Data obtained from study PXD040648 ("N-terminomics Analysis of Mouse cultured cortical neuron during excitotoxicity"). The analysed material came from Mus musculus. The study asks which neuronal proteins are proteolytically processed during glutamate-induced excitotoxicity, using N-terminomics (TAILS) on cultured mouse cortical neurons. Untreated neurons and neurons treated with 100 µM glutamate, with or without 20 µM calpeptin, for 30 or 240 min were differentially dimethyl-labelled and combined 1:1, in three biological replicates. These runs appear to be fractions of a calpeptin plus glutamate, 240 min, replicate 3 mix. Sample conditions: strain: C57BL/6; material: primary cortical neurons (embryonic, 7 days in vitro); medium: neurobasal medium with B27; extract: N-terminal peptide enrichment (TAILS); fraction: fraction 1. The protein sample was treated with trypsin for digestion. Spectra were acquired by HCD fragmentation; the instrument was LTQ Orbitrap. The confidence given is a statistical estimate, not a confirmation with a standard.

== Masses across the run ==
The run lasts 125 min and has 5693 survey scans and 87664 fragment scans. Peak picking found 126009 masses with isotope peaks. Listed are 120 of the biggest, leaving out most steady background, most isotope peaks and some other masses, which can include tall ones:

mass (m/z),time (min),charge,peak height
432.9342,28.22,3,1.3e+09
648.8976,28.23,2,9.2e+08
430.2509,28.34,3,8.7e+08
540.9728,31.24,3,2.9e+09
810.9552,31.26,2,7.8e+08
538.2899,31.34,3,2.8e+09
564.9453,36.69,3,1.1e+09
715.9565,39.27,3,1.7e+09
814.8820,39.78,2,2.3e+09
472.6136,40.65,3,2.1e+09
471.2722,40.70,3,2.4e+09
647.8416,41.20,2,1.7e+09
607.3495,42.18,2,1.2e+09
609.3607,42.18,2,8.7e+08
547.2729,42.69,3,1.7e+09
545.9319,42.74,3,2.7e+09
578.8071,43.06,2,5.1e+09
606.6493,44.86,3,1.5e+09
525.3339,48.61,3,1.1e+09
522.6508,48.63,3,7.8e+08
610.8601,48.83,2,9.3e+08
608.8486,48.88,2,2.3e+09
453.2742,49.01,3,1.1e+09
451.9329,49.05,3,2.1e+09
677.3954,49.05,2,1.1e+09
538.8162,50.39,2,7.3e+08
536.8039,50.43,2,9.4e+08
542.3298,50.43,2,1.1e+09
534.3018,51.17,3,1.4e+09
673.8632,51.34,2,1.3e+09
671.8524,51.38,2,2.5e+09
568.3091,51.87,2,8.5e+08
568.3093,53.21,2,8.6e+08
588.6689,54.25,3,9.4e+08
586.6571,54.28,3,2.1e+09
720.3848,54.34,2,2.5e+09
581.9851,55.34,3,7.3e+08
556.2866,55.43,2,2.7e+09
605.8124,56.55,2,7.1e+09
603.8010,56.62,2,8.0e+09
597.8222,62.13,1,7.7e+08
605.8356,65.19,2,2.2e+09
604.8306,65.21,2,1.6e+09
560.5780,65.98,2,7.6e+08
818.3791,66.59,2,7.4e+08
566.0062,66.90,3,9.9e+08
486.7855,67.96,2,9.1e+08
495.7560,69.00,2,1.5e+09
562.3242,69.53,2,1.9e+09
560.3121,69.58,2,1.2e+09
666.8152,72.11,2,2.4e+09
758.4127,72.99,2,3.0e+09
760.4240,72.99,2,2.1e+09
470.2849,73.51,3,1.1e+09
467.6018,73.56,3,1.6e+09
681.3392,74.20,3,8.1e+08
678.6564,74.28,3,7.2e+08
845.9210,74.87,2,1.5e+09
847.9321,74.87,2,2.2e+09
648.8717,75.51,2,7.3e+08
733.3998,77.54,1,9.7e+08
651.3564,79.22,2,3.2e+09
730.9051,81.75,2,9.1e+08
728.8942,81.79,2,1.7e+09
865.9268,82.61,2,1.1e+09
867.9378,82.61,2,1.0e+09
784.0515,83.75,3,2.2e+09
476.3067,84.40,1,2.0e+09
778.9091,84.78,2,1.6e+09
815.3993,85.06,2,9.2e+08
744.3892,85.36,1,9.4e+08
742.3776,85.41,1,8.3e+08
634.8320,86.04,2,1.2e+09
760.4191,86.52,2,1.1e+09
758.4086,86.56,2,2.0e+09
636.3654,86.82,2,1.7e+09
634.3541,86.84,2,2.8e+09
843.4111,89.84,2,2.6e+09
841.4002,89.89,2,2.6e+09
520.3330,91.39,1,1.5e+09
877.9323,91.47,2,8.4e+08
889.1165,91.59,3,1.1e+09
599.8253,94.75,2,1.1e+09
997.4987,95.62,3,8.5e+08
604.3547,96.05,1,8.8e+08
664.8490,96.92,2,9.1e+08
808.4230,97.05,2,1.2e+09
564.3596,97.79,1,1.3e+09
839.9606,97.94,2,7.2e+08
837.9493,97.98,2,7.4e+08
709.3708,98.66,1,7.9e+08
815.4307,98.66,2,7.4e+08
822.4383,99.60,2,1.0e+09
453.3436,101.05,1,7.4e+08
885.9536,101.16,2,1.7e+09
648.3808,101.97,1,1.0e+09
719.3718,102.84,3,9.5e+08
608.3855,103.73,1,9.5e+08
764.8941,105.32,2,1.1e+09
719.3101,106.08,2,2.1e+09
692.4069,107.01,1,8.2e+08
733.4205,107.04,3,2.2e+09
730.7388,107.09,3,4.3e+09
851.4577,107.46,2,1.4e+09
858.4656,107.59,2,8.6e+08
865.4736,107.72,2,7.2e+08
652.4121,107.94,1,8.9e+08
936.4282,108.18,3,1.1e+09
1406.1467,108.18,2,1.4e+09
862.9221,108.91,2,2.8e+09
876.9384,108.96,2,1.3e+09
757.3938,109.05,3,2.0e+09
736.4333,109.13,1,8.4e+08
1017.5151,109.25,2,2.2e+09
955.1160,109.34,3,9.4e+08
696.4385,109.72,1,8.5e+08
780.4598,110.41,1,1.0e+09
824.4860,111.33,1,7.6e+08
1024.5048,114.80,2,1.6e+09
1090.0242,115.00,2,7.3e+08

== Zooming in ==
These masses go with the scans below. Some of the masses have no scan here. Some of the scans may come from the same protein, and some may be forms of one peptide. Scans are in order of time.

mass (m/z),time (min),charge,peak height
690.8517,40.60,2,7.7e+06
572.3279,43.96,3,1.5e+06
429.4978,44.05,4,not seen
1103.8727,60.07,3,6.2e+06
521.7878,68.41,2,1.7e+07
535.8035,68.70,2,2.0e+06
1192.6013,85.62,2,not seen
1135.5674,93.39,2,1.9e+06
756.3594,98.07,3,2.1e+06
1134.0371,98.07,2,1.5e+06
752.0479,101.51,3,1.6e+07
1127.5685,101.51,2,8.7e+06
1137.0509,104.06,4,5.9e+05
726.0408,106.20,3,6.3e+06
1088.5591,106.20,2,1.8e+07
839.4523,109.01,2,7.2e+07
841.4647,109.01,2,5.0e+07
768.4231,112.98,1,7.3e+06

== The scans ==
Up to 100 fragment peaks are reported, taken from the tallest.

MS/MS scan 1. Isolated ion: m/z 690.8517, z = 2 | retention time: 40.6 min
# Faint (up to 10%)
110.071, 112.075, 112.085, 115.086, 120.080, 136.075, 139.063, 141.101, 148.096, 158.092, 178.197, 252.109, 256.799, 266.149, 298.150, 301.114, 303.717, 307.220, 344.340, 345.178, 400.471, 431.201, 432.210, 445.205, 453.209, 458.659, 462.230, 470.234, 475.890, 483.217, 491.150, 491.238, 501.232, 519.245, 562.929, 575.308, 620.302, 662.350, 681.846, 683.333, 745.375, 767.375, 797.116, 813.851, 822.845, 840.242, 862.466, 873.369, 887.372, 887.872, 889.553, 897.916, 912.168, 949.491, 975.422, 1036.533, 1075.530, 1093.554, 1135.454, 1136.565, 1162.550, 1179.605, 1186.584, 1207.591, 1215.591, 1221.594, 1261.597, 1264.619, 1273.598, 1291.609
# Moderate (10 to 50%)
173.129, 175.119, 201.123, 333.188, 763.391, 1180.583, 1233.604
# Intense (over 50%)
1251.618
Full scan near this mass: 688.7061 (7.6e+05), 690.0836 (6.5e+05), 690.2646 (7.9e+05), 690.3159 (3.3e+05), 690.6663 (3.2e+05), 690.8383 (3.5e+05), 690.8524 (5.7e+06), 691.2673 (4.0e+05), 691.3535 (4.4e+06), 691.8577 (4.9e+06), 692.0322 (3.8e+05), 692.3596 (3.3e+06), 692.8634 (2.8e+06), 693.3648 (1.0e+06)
Ion assignments: y1 175.119, y3 333.188, y4 462.230, y5 575.308, y6 662.350, y7 763.391, y8 862.466, y9 949.491, y10 1036.533, y11 1093.554, y12 1180.583, y13 1251.618, b2 201.123, b4 345.178, b5 432.210, b6 519.245, y1-NH3 158.092, y4-NH3 445.205, y7-H2O 745.375, y11-H2O 1075.530, y13-H2O 1233.604, b6-H2O 501.232, a2 173.129, prec-H2O²⁺ 681.846
ID: [+28.0313]-TASGSSVTSLEGTR - 0.90
Source protein: Protein NDRG1 (Ndrg1, Q62433)

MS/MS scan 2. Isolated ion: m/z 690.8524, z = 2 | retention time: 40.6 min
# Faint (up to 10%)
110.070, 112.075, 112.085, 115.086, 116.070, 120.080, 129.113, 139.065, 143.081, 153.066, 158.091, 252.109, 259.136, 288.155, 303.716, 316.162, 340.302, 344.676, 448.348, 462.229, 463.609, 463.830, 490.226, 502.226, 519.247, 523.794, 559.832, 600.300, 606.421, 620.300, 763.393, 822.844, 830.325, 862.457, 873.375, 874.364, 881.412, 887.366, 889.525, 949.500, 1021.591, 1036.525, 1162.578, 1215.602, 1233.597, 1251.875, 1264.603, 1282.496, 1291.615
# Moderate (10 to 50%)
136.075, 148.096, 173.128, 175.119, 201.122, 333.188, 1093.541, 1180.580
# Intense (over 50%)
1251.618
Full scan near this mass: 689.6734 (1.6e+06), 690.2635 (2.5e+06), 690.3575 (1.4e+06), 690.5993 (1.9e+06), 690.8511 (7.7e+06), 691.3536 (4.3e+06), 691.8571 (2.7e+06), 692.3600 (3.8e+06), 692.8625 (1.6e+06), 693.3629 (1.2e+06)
Same precursor as scan 1 and at about the same time. The peaks in common include scan 1's y4, y7, y8, y9, y10, y11, y12 and y13.
Ion assignments: y1 175.119, y3 333.188, y4 462.229, y7 763.393, y8 862.457, y9 949.500, y10 1036.525, y11 1093.541, y12 1180.580, y13 1251.618, b2 201.122, b3 288.155, b6 519.247, y1-NH3 158.091, y2-NH3 259.136, y3-NH3 316.162, y12-H2O 1162.578, y13-H2O 1233.597, b7-H2O 600.300, a2 173.128, R-NH3 immonium 112.085, R immonium 129.113
ID: [+28.0313]-TASGSSVTSLEGTR - 0.90
Source protein: Protein NDRG1 (Ndrg1, Q62433)

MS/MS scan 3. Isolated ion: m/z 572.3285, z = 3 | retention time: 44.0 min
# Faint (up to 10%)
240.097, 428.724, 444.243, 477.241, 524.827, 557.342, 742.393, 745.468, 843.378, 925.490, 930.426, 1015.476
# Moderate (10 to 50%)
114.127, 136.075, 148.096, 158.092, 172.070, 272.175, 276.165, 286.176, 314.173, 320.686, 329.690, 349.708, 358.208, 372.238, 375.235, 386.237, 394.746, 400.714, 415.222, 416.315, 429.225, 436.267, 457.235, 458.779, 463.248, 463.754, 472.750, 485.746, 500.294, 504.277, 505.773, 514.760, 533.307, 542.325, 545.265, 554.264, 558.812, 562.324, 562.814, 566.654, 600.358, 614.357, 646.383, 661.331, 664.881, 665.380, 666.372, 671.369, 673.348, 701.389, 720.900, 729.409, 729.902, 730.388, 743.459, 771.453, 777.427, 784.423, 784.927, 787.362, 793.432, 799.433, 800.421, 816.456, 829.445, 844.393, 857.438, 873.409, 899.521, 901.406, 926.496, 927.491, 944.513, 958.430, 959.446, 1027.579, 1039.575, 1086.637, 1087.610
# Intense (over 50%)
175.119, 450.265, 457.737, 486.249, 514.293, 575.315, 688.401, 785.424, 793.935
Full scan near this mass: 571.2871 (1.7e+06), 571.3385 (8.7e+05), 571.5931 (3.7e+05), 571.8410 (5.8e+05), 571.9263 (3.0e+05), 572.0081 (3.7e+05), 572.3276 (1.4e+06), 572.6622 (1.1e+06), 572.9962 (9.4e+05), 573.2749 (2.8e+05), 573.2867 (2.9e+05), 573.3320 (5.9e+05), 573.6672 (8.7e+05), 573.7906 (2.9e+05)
Ion assignments: y1 175.119, y2 276.165, y3 375.235, y4 504.277, y5 575.315, y6 688.401, y7 816.456, y8 944.513, b2 286.176, b5²⁺ 329.690, b6 771.453, b6²⁺ 386.237, b7 899.521, b7²⁺ 450.265, b8 1027.579, b8²⁺ 514.293, y1-NH3 158.092, y3-NH3 358.208, y6-NH3 671.369, y7-NH3 799.433, y8-H2O 926.496, y8-NH3 927.491, y8-H2O²⁺ 463.754, b5-H2O²⁺ 320.686, b9-NH3²⁺ 562.324, prec-NH3³⁺ 566.654, internal LAE 314.173, internal EK[+28.0313]E 415.222
ID: K[+28.0313]EK[+28.0313]ESLQQLAEVTR - 0.75
Source protein: Glucosidase 2 subunit beta (Prkcsh, O08795), if the peptide is right

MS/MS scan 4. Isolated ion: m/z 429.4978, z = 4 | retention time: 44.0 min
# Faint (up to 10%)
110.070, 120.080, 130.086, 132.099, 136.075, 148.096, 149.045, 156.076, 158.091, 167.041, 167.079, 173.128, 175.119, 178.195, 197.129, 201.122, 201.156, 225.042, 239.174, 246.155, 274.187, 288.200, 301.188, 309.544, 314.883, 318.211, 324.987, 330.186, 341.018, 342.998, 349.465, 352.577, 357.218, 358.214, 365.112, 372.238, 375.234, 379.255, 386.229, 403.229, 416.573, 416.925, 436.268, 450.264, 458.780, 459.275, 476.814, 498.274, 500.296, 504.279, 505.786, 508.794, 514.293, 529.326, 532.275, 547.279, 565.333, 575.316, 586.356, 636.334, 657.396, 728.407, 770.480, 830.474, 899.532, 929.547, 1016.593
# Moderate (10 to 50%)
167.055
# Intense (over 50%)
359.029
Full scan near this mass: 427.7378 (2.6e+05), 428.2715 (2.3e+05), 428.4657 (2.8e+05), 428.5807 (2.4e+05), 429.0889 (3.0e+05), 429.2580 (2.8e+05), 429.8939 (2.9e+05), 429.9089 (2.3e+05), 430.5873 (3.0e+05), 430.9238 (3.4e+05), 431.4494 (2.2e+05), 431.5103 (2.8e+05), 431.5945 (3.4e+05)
Ion assignments: y1 175.119, y3 375.234, y4 504.279, y5 575.316, b7²⁺ 450.264, b8²⁺ 514.293, y1-NH3 158.091
ID: K[+28.0313]EK[+28.0313]ESLQQLAEVTR - 0.20 / [+28.0313]-KEK[+28.0313]ESLQQLAEVTR - 0.15
Localization is not certain.
Source protein: Glucosidase 2 subunit beta (Prkcsh, O08795), if the peptide is right

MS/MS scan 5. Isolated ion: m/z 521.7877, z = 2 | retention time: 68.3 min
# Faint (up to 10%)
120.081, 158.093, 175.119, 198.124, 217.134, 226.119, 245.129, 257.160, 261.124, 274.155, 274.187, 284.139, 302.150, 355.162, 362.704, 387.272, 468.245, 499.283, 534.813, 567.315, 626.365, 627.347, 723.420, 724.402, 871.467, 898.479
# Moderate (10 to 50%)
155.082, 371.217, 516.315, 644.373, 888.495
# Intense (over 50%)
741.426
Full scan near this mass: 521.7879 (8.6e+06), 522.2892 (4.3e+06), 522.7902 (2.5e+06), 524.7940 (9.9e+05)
Ion assignments: y1 175.119, y2 274.187, y3 387.272, y4 516.315, y5 644.373, y6 741.426, y6²⁺ 371.217, y7 888.495, b2 155.082, b3 302.150, y1-NH3 158.093, y2-NH3 257.160, y4-NH3 499.283, y5-H2O 626.365, y5-NH3 627.347, y6-H2O 723.420, y6-NH3 724.402, y6-NH3²⁺ 362.704, y7-NH3 871.467, b3-H2O 284.139, a3 274.155, internal PQ-CO 198.124, internal PF-CO 217.134, internal PQ 226.119, internal PF 245.129, internal PQE 355.162, internal PQEL 468.245, internal PQELV 567.315, F immonium 120.081
ID: GPFPQELVR - 0.99
Source protein: Cadherin-2 (Cdh2, P15116)

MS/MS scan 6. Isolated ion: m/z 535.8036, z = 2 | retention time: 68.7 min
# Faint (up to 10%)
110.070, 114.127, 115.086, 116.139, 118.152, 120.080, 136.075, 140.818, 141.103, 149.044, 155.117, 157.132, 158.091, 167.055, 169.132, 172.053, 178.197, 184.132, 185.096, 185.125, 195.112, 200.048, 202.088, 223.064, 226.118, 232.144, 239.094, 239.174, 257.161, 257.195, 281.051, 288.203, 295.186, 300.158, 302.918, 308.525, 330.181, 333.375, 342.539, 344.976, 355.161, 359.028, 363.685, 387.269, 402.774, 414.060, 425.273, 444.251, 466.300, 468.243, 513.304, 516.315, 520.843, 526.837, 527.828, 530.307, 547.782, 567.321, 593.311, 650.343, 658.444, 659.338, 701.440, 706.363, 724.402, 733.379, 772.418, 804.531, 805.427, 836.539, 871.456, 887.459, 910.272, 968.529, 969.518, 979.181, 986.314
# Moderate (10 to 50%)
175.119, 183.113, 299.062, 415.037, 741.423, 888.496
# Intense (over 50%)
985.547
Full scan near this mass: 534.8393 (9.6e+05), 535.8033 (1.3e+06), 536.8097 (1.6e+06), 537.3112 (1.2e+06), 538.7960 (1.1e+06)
Compared with scan 5, the neutral mass is about 28.03 Da heavier. Recurring here: that scan's y1, y3, y4, y6 and y7. Shifted by that mass: that scan's b2 to 183.113, b3 to 330.181.
Ion assignments: y1 175.119, y3 387.269, y4 516.315, y6 741.423, y7 888.496, y8 985.547, b2 183.113, b3 330.181, y1-NH3 158.091, y2-NH3 257.161, y6-NH3 724.402, y8-NH3 968.529, a2 155.117, internal PQ 226.118, internal PQE 355.161, internal PQEL 468.243, F immonium 120.080
ID: [+28.0313]-GPFPQELVR - 0.90
Source protein: Cadherin-2 (Cdh2, P15116)

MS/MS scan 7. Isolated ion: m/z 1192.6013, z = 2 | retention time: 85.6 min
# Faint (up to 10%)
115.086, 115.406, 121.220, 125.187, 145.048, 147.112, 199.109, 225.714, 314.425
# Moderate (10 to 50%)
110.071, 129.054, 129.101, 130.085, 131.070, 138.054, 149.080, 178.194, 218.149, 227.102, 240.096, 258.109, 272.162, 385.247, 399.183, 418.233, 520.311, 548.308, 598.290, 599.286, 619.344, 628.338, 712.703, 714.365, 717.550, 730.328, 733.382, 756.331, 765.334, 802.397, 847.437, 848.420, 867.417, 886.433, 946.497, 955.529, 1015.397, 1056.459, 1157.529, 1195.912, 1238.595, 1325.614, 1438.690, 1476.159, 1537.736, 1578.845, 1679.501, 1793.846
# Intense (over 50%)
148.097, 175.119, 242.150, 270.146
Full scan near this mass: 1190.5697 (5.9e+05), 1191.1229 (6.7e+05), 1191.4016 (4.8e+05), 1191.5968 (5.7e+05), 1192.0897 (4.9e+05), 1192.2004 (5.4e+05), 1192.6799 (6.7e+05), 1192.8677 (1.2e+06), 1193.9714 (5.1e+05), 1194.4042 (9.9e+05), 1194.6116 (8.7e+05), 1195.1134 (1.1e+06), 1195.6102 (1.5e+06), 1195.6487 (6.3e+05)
Ion assignments: y1 175.119, y6 628.338, y12 1238.595, y13 1325.614, y14 1438.690, b2 272.162, b3 385.247, b4 548.308, b5 619.344, b6 733.382, b7 847.437, b8 946.497, a4 520.311, internal GIA 242.150
ID: [+28.0313]-KDLYANNVLSGGTTMYPGIADR - 0.80 / K[+28.0313]DLYANNVLSGGTTMYPGIADR - 0.05
Localization is not certain.
Source protein: Actin, aortic smooth muscle (Acta2, P62737) (or a close relative)

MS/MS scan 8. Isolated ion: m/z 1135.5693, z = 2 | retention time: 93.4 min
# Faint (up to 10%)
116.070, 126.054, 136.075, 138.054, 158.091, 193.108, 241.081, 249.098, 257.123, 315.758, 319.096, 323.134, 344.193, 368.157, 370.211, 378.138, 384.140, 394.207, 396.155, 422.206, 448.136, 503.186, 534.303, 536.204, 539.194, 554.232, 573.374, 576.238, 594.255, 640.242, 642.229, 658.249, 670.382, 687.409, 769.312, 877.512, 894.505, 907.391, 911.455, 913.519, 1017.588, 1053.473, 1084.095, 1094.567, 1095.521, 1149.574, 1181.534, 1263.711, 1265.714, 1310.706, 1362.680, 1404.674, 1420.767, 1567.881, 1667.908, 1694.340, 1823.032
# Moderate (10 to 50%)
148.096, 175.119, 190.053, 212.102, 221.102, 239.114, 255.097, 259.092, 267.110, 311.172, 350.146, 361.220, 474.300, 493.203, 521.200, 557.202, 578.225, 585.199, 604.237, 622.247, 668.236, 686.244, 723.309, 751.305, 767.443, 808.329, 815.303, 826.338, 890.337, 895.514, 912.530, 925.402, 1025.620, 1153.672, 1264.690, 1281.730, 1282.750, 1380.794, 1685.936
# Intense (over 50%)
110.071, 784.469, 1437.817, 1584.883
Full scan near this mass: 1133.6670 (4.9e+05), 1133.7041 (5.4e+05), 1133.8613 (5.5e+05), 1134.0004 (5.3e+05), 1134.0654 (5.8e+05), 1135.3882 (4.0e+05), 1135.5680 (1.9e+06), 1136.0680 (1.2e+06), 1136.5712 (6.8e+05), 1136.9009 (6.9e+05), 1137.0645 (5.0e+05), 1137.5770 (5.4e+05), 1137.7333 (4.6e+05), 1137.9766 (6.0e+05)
Ion assignments: y1 175.119, y3 361.220, y4 474.300, y5 573.374, y6 687.409, y7 784.469, y8 912.530, y9 1025.620, y10 1153.672, y11 1281.730, y12 1380.794, y13 1437.817, y14 1584.883, y15 1685.936, b1 190.053, b2 319.096, b3 448.136, b4 585.199, b5 686.244, b7 890.337, y1-NH3 158.091, y3-NH3 344.193, y6-NH3 670.382, y7-NH3 767.443, y11-H2O 1263.711, y11-NH3 1264.690, y15-H2O 1667.908, b2-CH4SO 255.097, b3-CH4SO 384.140, b4-CH4SO 521.200, b5-CH4SO 622.247, b5-H2O 668.236, b6-CH4SO 769.312, b6-H2O 815.303, b7-CH4SO 826.338, b8-CH4SO 925.402, b9-CH4SO 1053.473, a4 557.202, a5 658.249, internal PN 212.102, internal HT-H2O 221.102, internal HT 239.114, internal EE-H2O 241.081, internal EH-H2O 249.098, internal QQ 257.123, internal EE 259.092, internal EH 267.110, internal PNV 311.172, internal EHT-H2O 350.146, internal EHT 368.157, internal QQI 370.211, internal EEH 396.155, H immonium 110.071
ID: [+42.0106]-M[+15.9949]EEHTFGVQQIQPNVISVR - 0.99
Source protein: Nitric oxide synthase 1 (Nos1, Q9Z0J4)

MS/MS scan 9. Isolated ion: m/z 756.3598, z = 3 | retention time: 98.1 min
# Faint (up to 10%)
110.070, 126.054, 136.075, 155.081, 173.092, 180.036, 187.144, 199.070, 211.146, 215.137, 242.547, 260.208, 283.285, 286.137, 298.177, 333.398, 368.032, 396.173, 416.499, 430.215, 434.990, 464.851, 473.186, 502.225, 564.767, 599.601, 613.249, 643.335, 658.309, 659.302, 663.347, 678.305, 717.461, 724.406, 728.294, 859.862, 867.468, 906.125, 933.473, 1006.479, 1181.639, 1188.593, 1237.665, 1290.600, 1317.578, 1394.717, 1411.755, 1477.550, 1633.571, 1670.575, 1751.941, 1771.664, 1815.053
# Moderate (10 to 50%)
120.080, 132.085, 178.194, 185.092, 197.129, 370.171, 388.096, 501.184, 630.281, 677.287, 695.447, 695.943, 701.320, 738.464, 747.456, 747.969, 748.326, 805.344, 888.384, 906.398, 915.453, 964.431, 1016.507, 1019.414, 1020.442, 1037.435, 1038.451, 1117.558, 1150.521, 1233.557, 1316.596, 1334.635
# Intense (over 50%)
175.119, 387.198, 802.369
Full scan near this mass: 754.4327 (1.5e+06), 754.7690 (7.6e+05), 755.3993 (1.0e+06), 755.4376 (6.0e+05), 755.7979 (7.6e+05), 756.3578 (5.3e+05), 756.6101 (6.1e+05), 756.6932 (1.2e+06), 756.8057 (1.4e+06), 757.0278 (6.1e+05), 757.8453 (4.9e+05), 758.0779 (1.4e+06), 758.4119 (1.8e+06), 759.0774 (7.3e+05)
Ion assignments: y1 175.119, y3 387.198, y4 502.225, y5 630.281, y6 701.320, y7 802.369, y8 915.453, y9 1016.507, y10 1117.558, b6 677.287, b7 748.326, b8 805.344, b9 906.398, b10 1037.435, b11 1150.521, y3-NH3 370.171, b9-H2O 888.384, b10-H2O 1019.414, b12-H2O 1233.557, internal TA-H2O 155.081, internal TA 173.092, internal LT-CO 187.144, internal LT-H2O 197.129, internal LT 215.137, H immonium 110.070
ID: [-17.0265]-QEEGLHAGTMLTTLTAQDPDR - 0.99
Source protein: Cadherin-2 (Cdh2, P15116)

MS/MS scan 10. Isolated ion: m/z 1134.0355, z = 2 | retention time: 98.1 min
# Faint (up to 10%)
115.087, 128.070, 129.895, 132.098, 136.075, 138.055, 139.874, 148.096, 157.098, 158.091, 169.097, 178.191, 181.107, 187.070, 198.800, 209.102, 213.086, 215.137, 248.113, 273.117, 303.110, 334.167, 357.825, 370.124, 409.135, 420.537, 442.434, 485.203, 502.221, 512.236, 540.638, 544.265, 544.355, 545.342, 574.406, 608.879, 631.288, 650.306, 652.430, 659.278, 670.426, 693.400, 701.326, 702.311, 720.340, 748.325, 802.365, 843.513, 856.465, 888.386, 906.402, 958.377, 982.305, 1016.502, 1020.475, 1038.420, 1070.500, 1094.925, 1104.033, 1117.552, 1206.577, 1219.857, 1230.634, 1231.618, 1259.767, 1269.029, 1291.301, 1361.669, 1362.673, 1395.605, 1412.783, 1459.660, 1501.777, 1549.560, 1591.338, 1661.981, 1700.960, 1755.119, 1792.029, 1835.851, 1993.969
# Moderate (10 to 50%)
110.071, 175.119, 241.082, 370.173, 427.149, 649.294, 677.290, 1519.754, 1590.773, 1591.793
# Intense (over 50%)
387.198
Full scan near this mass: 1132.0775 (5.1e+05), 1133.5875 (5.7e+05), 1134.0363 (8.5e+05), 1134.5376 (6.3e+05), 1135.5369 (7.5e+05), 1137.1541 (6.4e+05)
The same neutral mass as scan 9, at another charge and at about the same time. Shared peaks include that scan's b9, y1, y3, y4, y6, y7, y9 and y10.
Ion assignments: y1 175.119, y3 387.198, y4 502.221, y6 701.326, y7 802.365, y9 1016.502, y10 1117.552, y11 1230.634, y12 1361.669, y14 1519.754, y15 1590.773, b2 241.082, b3 370.124, b4 427.149, b6 677.290, b7 748.325, b9 906.402, y1-NH3 158.091, y2-NH3 273.117, y3-NH3 370.173, y4-NH3 485.203, b4-H2O 409.135, b6-H2O 659.278, b9-H2O 888.386, a2 213.086, a6 649.294, internal HA-CO 181.107, internal EG 187.070, internal HA 209.102, H immonium 110.071, y12+i 1362.673
ID: [-17.0265]-QEEGLHAGTMLTTLTAQDPDR - 0.99
Source protein: Cadherin-2 (Cdh2, P15116)

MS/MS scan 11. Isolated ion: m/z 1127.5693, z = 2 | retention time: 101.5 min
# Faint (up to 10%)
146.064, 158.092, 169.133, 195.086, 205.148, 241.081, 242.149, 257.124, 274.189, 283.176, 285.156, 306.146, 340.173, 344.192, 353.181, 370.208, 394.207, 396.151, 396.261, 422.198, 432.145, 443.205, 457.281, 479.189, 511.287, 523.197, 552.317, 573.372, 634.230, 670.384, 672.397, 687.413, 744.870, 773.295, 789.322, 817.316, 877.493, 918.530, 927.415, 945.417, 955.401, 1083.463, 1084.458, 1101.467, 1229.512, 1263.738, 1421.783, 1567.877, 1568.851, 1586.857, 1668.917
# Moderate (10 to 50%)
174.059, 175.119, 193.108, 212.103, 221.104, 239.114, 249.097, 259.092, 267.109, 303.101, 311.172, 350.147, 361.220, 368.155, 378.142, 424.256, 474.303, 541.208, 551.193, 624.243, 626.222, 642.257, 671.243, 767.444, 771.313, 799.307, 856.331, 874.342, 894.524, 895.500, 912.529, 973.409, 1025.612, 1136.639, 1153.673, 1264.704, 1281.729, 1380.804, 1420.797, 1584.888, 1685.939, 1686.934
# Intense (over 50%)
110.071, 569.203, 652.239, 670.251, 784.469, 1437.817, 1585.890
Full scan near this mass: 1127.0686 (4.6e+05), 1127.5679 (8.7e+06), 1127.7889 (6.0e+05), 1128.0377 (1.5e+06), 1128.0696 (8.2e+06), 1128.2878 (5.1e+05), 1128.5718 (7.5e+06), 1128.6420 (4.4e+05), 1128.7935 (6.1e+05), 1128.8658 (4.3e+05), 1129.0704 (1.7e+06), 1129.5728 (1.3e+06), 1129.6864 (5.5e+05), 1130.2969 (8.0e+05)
Compared with scan 8, the neutral mass is about 16.00 Da lighter. The peaks in common include scan 8's y8, y9, y10, y11, y12, y13, y14 and y15. Shifted by that mass: that scan's b1 to 174.059, b2 to 303.101, b3 to 432.145, b4 to 569.203, b5 to 670.251.
Ion assignments: y1 175.119, y2 274.189, y3 361.220, y4 474.303, y5 573.372, y6 687.413, y7 784.469, y8 912.529, y9 1025.612, y10 1153.673, y11 1281.729, y12 1380.804, y13 1437.817, y14 1584.888, y15 1685.939, b1 174.059, b2 303.101, b3 432.145, b4 569.203, b5 670.251, b6 817.316, b7 874.342, b8 973.409, b9 1101.467, y1-NH3 158.092, y3-NH3 344.192, y4-NH3 457.281, y6-NH3 670.384, y7-NH3 767.444, y8-H2O 894.524, y8-NH3 895.500, y10-NH3 1136.639, y11-NH3 1264.704, y13-NH3 1420.797, y15-NH3 1668.917, b4-H2O 551.193, b5-H2O 652.239, b6-H2O 799.307, b7-H2O 856.331, b8-H2O 955.401, b9-H2O 1083.463, a1 146.064, a4 541.208, a5 642.257, a6 789.322, a8 945.417, internal PN 212.103, internal HT-H2O 221.104, internal HT 239.114, internal EE-H2O 241.081, internal QI 242.149, internal EH-H2O 249.097, internal QQ 257.124, internal EE 259.092, internal EH 267.109, internal GVQ 285.156, internal TFG 306.146, internal PNV 311.172, internal EHT-H2O 350.147, internal EHT 368.155, internal QQI 370.208, internal EEH-H2O 378.142, internal EEH 396.151, internal PNVI 424.256, internal HTFG 443.205, internal PNVIS 511.287, H immonium 110.071, y14+i 1585.890, y15+i 1686.934
ID: [+42.0106]-MEEHTFGVQQIQPNVISVR - 0.99
Source protein: Nitric oxide synthase 1 (Nos1, Q9Z0J4)

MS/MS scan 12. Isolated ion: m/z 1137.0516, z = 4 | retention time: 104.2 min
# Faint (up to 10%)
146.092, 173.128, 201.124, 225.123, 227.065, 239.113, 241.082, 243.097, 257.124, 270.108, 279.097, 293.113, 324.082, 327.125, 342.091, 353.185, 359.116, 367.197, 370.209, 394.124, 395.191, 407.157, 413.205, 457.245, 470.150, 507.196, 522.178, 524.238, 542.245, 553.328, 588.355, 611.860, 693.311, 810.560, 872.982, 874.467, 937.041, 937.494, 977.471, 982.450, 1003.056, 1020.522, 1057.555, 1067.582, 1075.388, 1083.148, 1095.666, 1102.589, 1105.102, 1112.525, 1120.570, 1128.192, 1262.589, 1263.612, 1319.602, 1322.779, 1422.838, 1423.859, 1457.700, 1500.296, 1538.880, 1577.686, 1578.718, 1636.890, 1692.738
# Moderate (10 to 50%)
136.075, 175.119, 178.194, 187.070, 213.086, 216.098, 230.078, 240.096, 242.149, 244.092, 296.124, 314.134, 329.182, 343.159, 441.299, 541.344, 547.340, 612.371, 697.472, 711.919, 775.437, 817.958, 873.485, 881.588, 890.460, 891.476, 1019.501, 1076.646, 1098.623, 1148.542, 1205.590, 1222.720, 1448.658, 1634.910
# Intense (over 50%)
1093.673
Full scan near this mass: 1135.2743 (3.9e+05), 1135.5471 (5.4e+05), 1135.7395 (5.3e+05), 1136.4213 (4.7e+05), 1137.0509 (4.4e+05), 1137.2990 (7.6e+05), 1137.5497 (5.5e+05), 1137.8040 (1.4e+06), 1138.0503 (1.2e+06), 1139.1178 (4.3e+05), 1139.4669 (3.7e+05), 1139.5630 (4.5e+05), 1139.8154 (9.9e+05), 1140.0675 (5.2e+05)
Ion assignments: y1 175.119, y5 541.344, y6 697.472, y7 810.560, y8 881.588, y8²⁺ 441.299, y10 1093.673, y10²⁺ 547.340, y11 1222.720, y11²⁺ 611.860, y13 1422.838, y13²⁺ 711.919, y15 1634.910, y15²⁺ 817.958, b2 230.078, b3 343.159, b5 612.371, b6 775.437, b7 890.460, b8 1019.501, b9 1148.542, b10 1205.590, b11 1262.589, b12 1319.602, b13 1448.658, b14 1577.686, b15 1692.738, b39³⁺ 1457.700, y10-NH3 1076.646, y16-H2O²⁺ 872.982, y16-NH3²⁺ 873.485, y17-NH3²⁺ 937.494, internal LS-CO 173.128, internal EG 187.070, internal LS 201.124, internal PD 213.086, internal SQ 216.098, internal QL 242.149, internal DQ 244.092, internal QQ 257.124, internal YD 279.097, internal PDT-H2O 296.124, internal PDT 314.134, internal LSQ 329.182, internal DQD 359.116, internal QLQ 370.209, internal DYD 394.124, internal QDY 407.157, internal PDTV 413.205, internal PDTVE 542.245, Y immonium 136.075
ID: DNILK[+28.0313]YDEEGGGEEDQDYDLSQLQQPDTVEPDAIK[+28.0313]PVGIR - 0.85
Source protein: Cadherin-2 (Cdh2, P15116)

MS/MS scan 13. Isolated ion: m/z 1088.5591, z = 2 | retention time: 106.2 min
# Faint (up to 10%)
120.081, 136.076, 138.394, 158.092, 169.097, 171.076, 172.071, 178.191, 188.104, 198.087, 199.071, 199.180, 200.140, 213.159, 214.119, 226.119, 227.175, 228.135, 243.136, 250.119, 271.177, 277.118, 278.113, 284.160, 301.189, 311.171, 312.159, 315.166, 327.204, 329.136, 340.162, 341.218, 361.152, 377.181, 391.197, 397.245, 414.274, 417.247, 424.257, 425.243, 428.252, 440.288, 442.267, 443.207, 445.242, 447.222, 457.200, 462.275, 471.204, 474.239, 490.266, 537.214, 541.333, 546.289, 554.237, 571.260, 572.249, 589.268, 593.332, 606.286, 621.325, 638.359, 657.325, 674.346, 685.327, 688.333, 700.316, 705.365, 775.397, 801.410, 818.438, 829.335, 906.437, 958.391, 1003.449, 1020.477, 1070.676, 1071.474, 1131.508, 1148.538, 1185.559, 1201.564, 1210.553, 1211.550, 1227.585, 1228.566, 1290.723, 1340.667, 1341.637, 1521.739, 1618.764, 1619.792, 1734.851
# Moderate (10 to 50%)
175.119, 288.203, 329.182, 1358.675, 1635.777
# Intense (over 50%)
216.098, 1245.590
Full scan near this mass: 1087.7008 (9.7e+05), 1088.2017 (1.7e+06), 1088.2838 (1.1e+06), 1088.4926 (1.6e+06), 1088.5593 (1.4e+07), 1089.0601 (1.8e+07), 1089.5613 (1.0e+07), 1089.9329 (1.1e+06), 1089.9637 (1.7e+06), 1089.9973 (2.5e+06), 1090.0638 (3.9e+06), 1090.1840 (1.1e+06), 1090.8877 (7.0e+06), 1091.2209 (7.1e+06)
Ion assignments: y1 175.119, y2 288.203, y3 417.247, y4 546.289, y5 674.346, y6 775.397, y7 906.437, y8 1020.477, y9 1148.538, y10 1245.590, y11 1358.675, y12 1521.739, y13 1635.777, y14 1734.851, b2 216.098, b3 329.182, b4 442.267, b5 541.333, b7 818.438, y1-NH3 158.092, y2-NH3 271.177, y5-NH3 657.325, y8-NH3 1003.449, y9-NH3 1131.508, y10-H2O 1227.585, y10-NH3 1228.566, y11-H2O 1340.667, y11-NH3 1341.637, y13-NH3 1618.764, b2-H2O 198.087, b2-NH3 199.071, b3-H2O 311.171, b3-NH3 312.159, b4-H2O 424.257, b4-NH3 425.243, b7-NH3 801.410, a2 188.104, a3 301.189, a4 414.274, internal LI-CO 199.180, internal NL-CO 200.140, internal IV 213.159, internal VN 214.119, internal PQ 226.119, internal LI 227.175, internal NL 228.135, internal EL 243.136, internal NY-CO 250.119, internal NY 278.113, internal IVN 327.204, internal PQN 340.162, internal NLI 341.218, internal MTQ 361.152, internal VNY 377.181, internal NYL 391.197, internal NLIV 440.288, internal PQNM 471.204, internal IVNY 490.266, internal PQNMT 572.249, Y immonium 136.076
ID: TNLIVNYLPQNMTQEELR - 0.99
Source protein: ELAV-like protein 1 (Elavl1, P70372)

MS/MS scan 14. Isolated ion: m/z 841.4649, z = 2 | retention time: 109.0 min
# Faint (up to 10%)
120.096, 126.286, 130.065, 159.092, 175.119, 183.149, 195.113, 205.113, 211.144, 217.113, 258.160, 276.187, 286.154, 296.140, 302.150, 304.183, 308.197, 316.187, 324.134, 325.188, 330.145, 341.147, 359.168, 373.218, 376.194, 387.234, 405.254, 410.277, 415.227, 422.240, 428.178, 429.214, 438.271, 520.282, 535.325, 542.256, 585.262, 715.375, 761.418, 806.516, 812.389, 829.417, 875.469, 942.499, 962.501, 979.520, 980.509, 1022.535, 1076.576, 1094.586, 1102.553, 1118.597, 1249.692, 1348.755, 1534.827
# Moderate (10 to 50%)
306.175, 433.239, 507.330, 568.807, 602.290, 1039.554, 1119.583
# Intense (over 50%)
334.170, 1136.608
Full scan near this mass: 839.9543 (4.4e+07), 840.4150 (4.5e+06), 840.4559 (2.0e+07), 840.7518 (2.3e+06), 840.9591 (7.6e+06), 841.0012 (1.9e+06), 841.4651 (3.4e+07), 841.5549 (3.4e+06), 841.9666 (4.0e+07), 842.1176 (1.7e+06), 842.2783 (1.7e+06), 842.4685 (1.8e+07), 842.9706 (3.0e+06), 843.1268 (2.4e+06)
Ion assignments: y1 175.119, y3 376.194, y5 602.290, y6 715.375, y7 829.417, y8 942.499, y9 1039.554, y9²⁺ 520.282, y10 1136.608, y10²⁺ 568.807, y11 1249.692, y12 1348.755, y13 1534.827, b2 334.170, b3 433.239, y3-NH3 359.168, y5-NH3 585.262, y7-NH3 812.389, y9-NH3 1022.535, y10-H2O 1118.597, y10-NH3 1119.583, b3-H2O 415.227, a1 120.096, a2 306.175, internal IP-CO 183.149, internal PP 195.113, internal IP 211.144, internal WV-CO 258.160, internal WV 286.154, internal IPP 308.197, internal PIN 325.188, internal PEN 341.147, internal PPIN 422.240, internal PENS 428.178, internal PINL 438.271, internal PPINL 535.325, W immonium 159.092
ID: [+32.0564]-DWVIPPINLPENSR - 0.90
Source protein: Cadherin-2 (Cdh2, P15116)

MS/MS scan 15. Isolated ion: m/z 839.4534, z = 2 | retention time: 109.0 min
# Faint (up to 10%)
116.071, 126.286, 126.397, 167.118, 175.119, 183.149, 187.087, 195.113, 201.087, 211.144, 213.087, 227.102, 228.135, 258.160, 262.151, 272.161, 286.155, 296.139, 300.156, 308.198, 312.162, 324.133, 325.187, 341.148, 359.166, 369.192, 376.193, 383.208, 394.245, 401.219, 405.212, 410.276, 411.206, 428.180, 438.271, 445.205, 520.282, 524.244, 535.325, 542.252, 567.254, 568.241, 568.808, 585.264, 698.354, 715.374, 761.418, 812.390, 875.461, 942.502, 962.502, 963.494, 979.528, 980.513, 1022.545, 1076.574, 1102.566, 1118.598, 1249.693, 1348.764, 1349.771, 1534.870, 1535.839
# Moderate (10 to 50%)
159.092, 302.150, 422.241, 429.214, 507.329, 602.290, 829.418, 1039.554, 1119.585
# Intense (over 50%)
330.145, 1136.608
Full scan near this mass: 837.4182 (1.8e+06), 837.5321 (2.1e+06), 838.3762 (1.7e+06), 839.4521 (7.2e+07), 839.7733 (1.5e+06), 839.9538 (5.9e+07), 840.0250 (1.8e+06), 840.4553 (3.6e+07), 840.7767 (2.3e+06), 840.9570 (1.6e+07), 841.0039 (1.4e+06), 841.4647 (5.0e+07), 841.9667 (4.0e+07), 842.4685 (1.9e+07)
Compared with scan 14, the neutral mass is about 4.02 Da lighter. Shared peaks include that scan's y7, y8, y9, y9²⁺, y10, y10²⁺, y11 and y12. Moved by the same mass: that scan's b2 to 330.145, b3 to 429.214.
Ion assignments: y1 175.119, y2 262.151, y3 376.193, y5 602.290, y6 715.374, y7 829.418, y8 942.502, y9 1039.554, y9²⁺ 520.282, y10 1136.608, y10²⁺ 568.808, y11 1249.693, y12 1348.764, b2 330.145, b3 429.214, y3-NH3 359.166, y5-NH3 585.264, y6-NH3 698.354, y7-NH3 812.390, y10-H2O 1118.598, y10-NH3 1119.585, b3-H2O 411.206, a1 116.071, a2 302.150, a3 401.219, internal PP-CO 167.118, internal IP-CO 183.149, internal PP 195.113, internal IP 211.144, internal PE 227.102, internal IN 228.135, internal WV-CO 258.160, internal WV 286.155, internal IPP 308.198, internal PIN 325.187, internal PEN 341.148, internal PPIN 422.241, internal PENS 428.180, internal PINL 438.271, internal PPINL 535.325, W immonium 159.092, y12+i 1349.771
ID: [+28.0313]-DWVIPPINLPENSR - 0.90
Source protein: Cadherin-2 (Cdh2, P15116)

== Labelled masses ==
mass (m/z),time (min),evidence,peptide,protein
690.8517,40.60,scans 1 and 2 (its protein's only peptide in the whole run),[+28.0313]-TASGSSVTSLEGTR,Ndrg1 (rests on one peptide)
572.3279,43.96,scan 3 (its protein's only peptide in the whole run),K[+28.0313]EK[+28.0313]ESLQQLAEVTR (uncertain),"Prkcsh, if the peptide is right (rests on one peptide)"
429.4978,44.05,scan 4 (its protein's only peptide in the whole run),K[+28.0313]EK[+28.0313]ESLQQLAEVTR (only a guess),"Prkcsh, if the peptide is right (rests on one peptide)"
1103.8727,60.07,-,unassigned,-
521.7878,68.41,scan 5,GPFPQELVR,Cdh2
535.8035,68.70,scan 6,[+28.0313]-GPFPQELVR,Cdh2
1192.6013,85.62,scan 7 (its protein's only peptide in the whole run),[+28.0313]-KDLYANNVLSGGTTMYPGIADR (site uncertain),Acta2 (or a close relative) (rests on one peptide)
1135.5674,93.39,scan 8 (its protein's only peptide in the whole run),[+42.0106]-M[+15.9949]EEHTFGVQQIQPNVISVR,Nos1 (rests on one peptide)
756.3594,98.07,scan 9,[-17.0265]-QEEGLHAGTMLTTLTAQDPDR,Cdh2
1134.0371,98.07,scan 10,[-17.0265]-QEEGLHAGTMLTTLTAQDPDR,Cdh2
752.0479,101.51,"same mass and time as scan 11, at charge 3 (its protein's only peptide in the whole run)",[+42.0106]-MEEHTFGVQQIQPNVISVR,Nos1 (rests on one peptide)
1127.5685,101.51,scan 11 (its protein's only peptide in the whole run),[+42.0106]-MEEHTFGVQQIQPNVISVR,Nos1 (rests on one peptide)
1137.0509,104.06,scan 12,DNILK[+28.0313]YDEEGGGEEDQDYDLSQLQQPDTVEPDAIK[+28.0313]PVGIR,Cdh2
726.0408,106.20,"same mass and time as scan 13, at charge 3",TNLIVNYLPQNMTQEELR,Elavl1
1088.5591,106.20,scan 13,TNLIVNYLPQNMTQEELR,Elavl1
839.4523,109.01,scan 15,[+28.0313]-DWVIPPINLPENSR,Cdh2
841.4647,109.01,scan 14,[+32.0564]-DWVIPPINLPENSR,Cdh2
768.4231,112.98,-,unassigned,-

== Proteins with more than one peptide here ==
- Scans 5, 6, 9, 10, 12, 14 and 15: 4 peptides of Cadherin-2 (Cdh2, P15116). These scans cover residues 160-182, 506-526 and 768-807 of its 906 residues.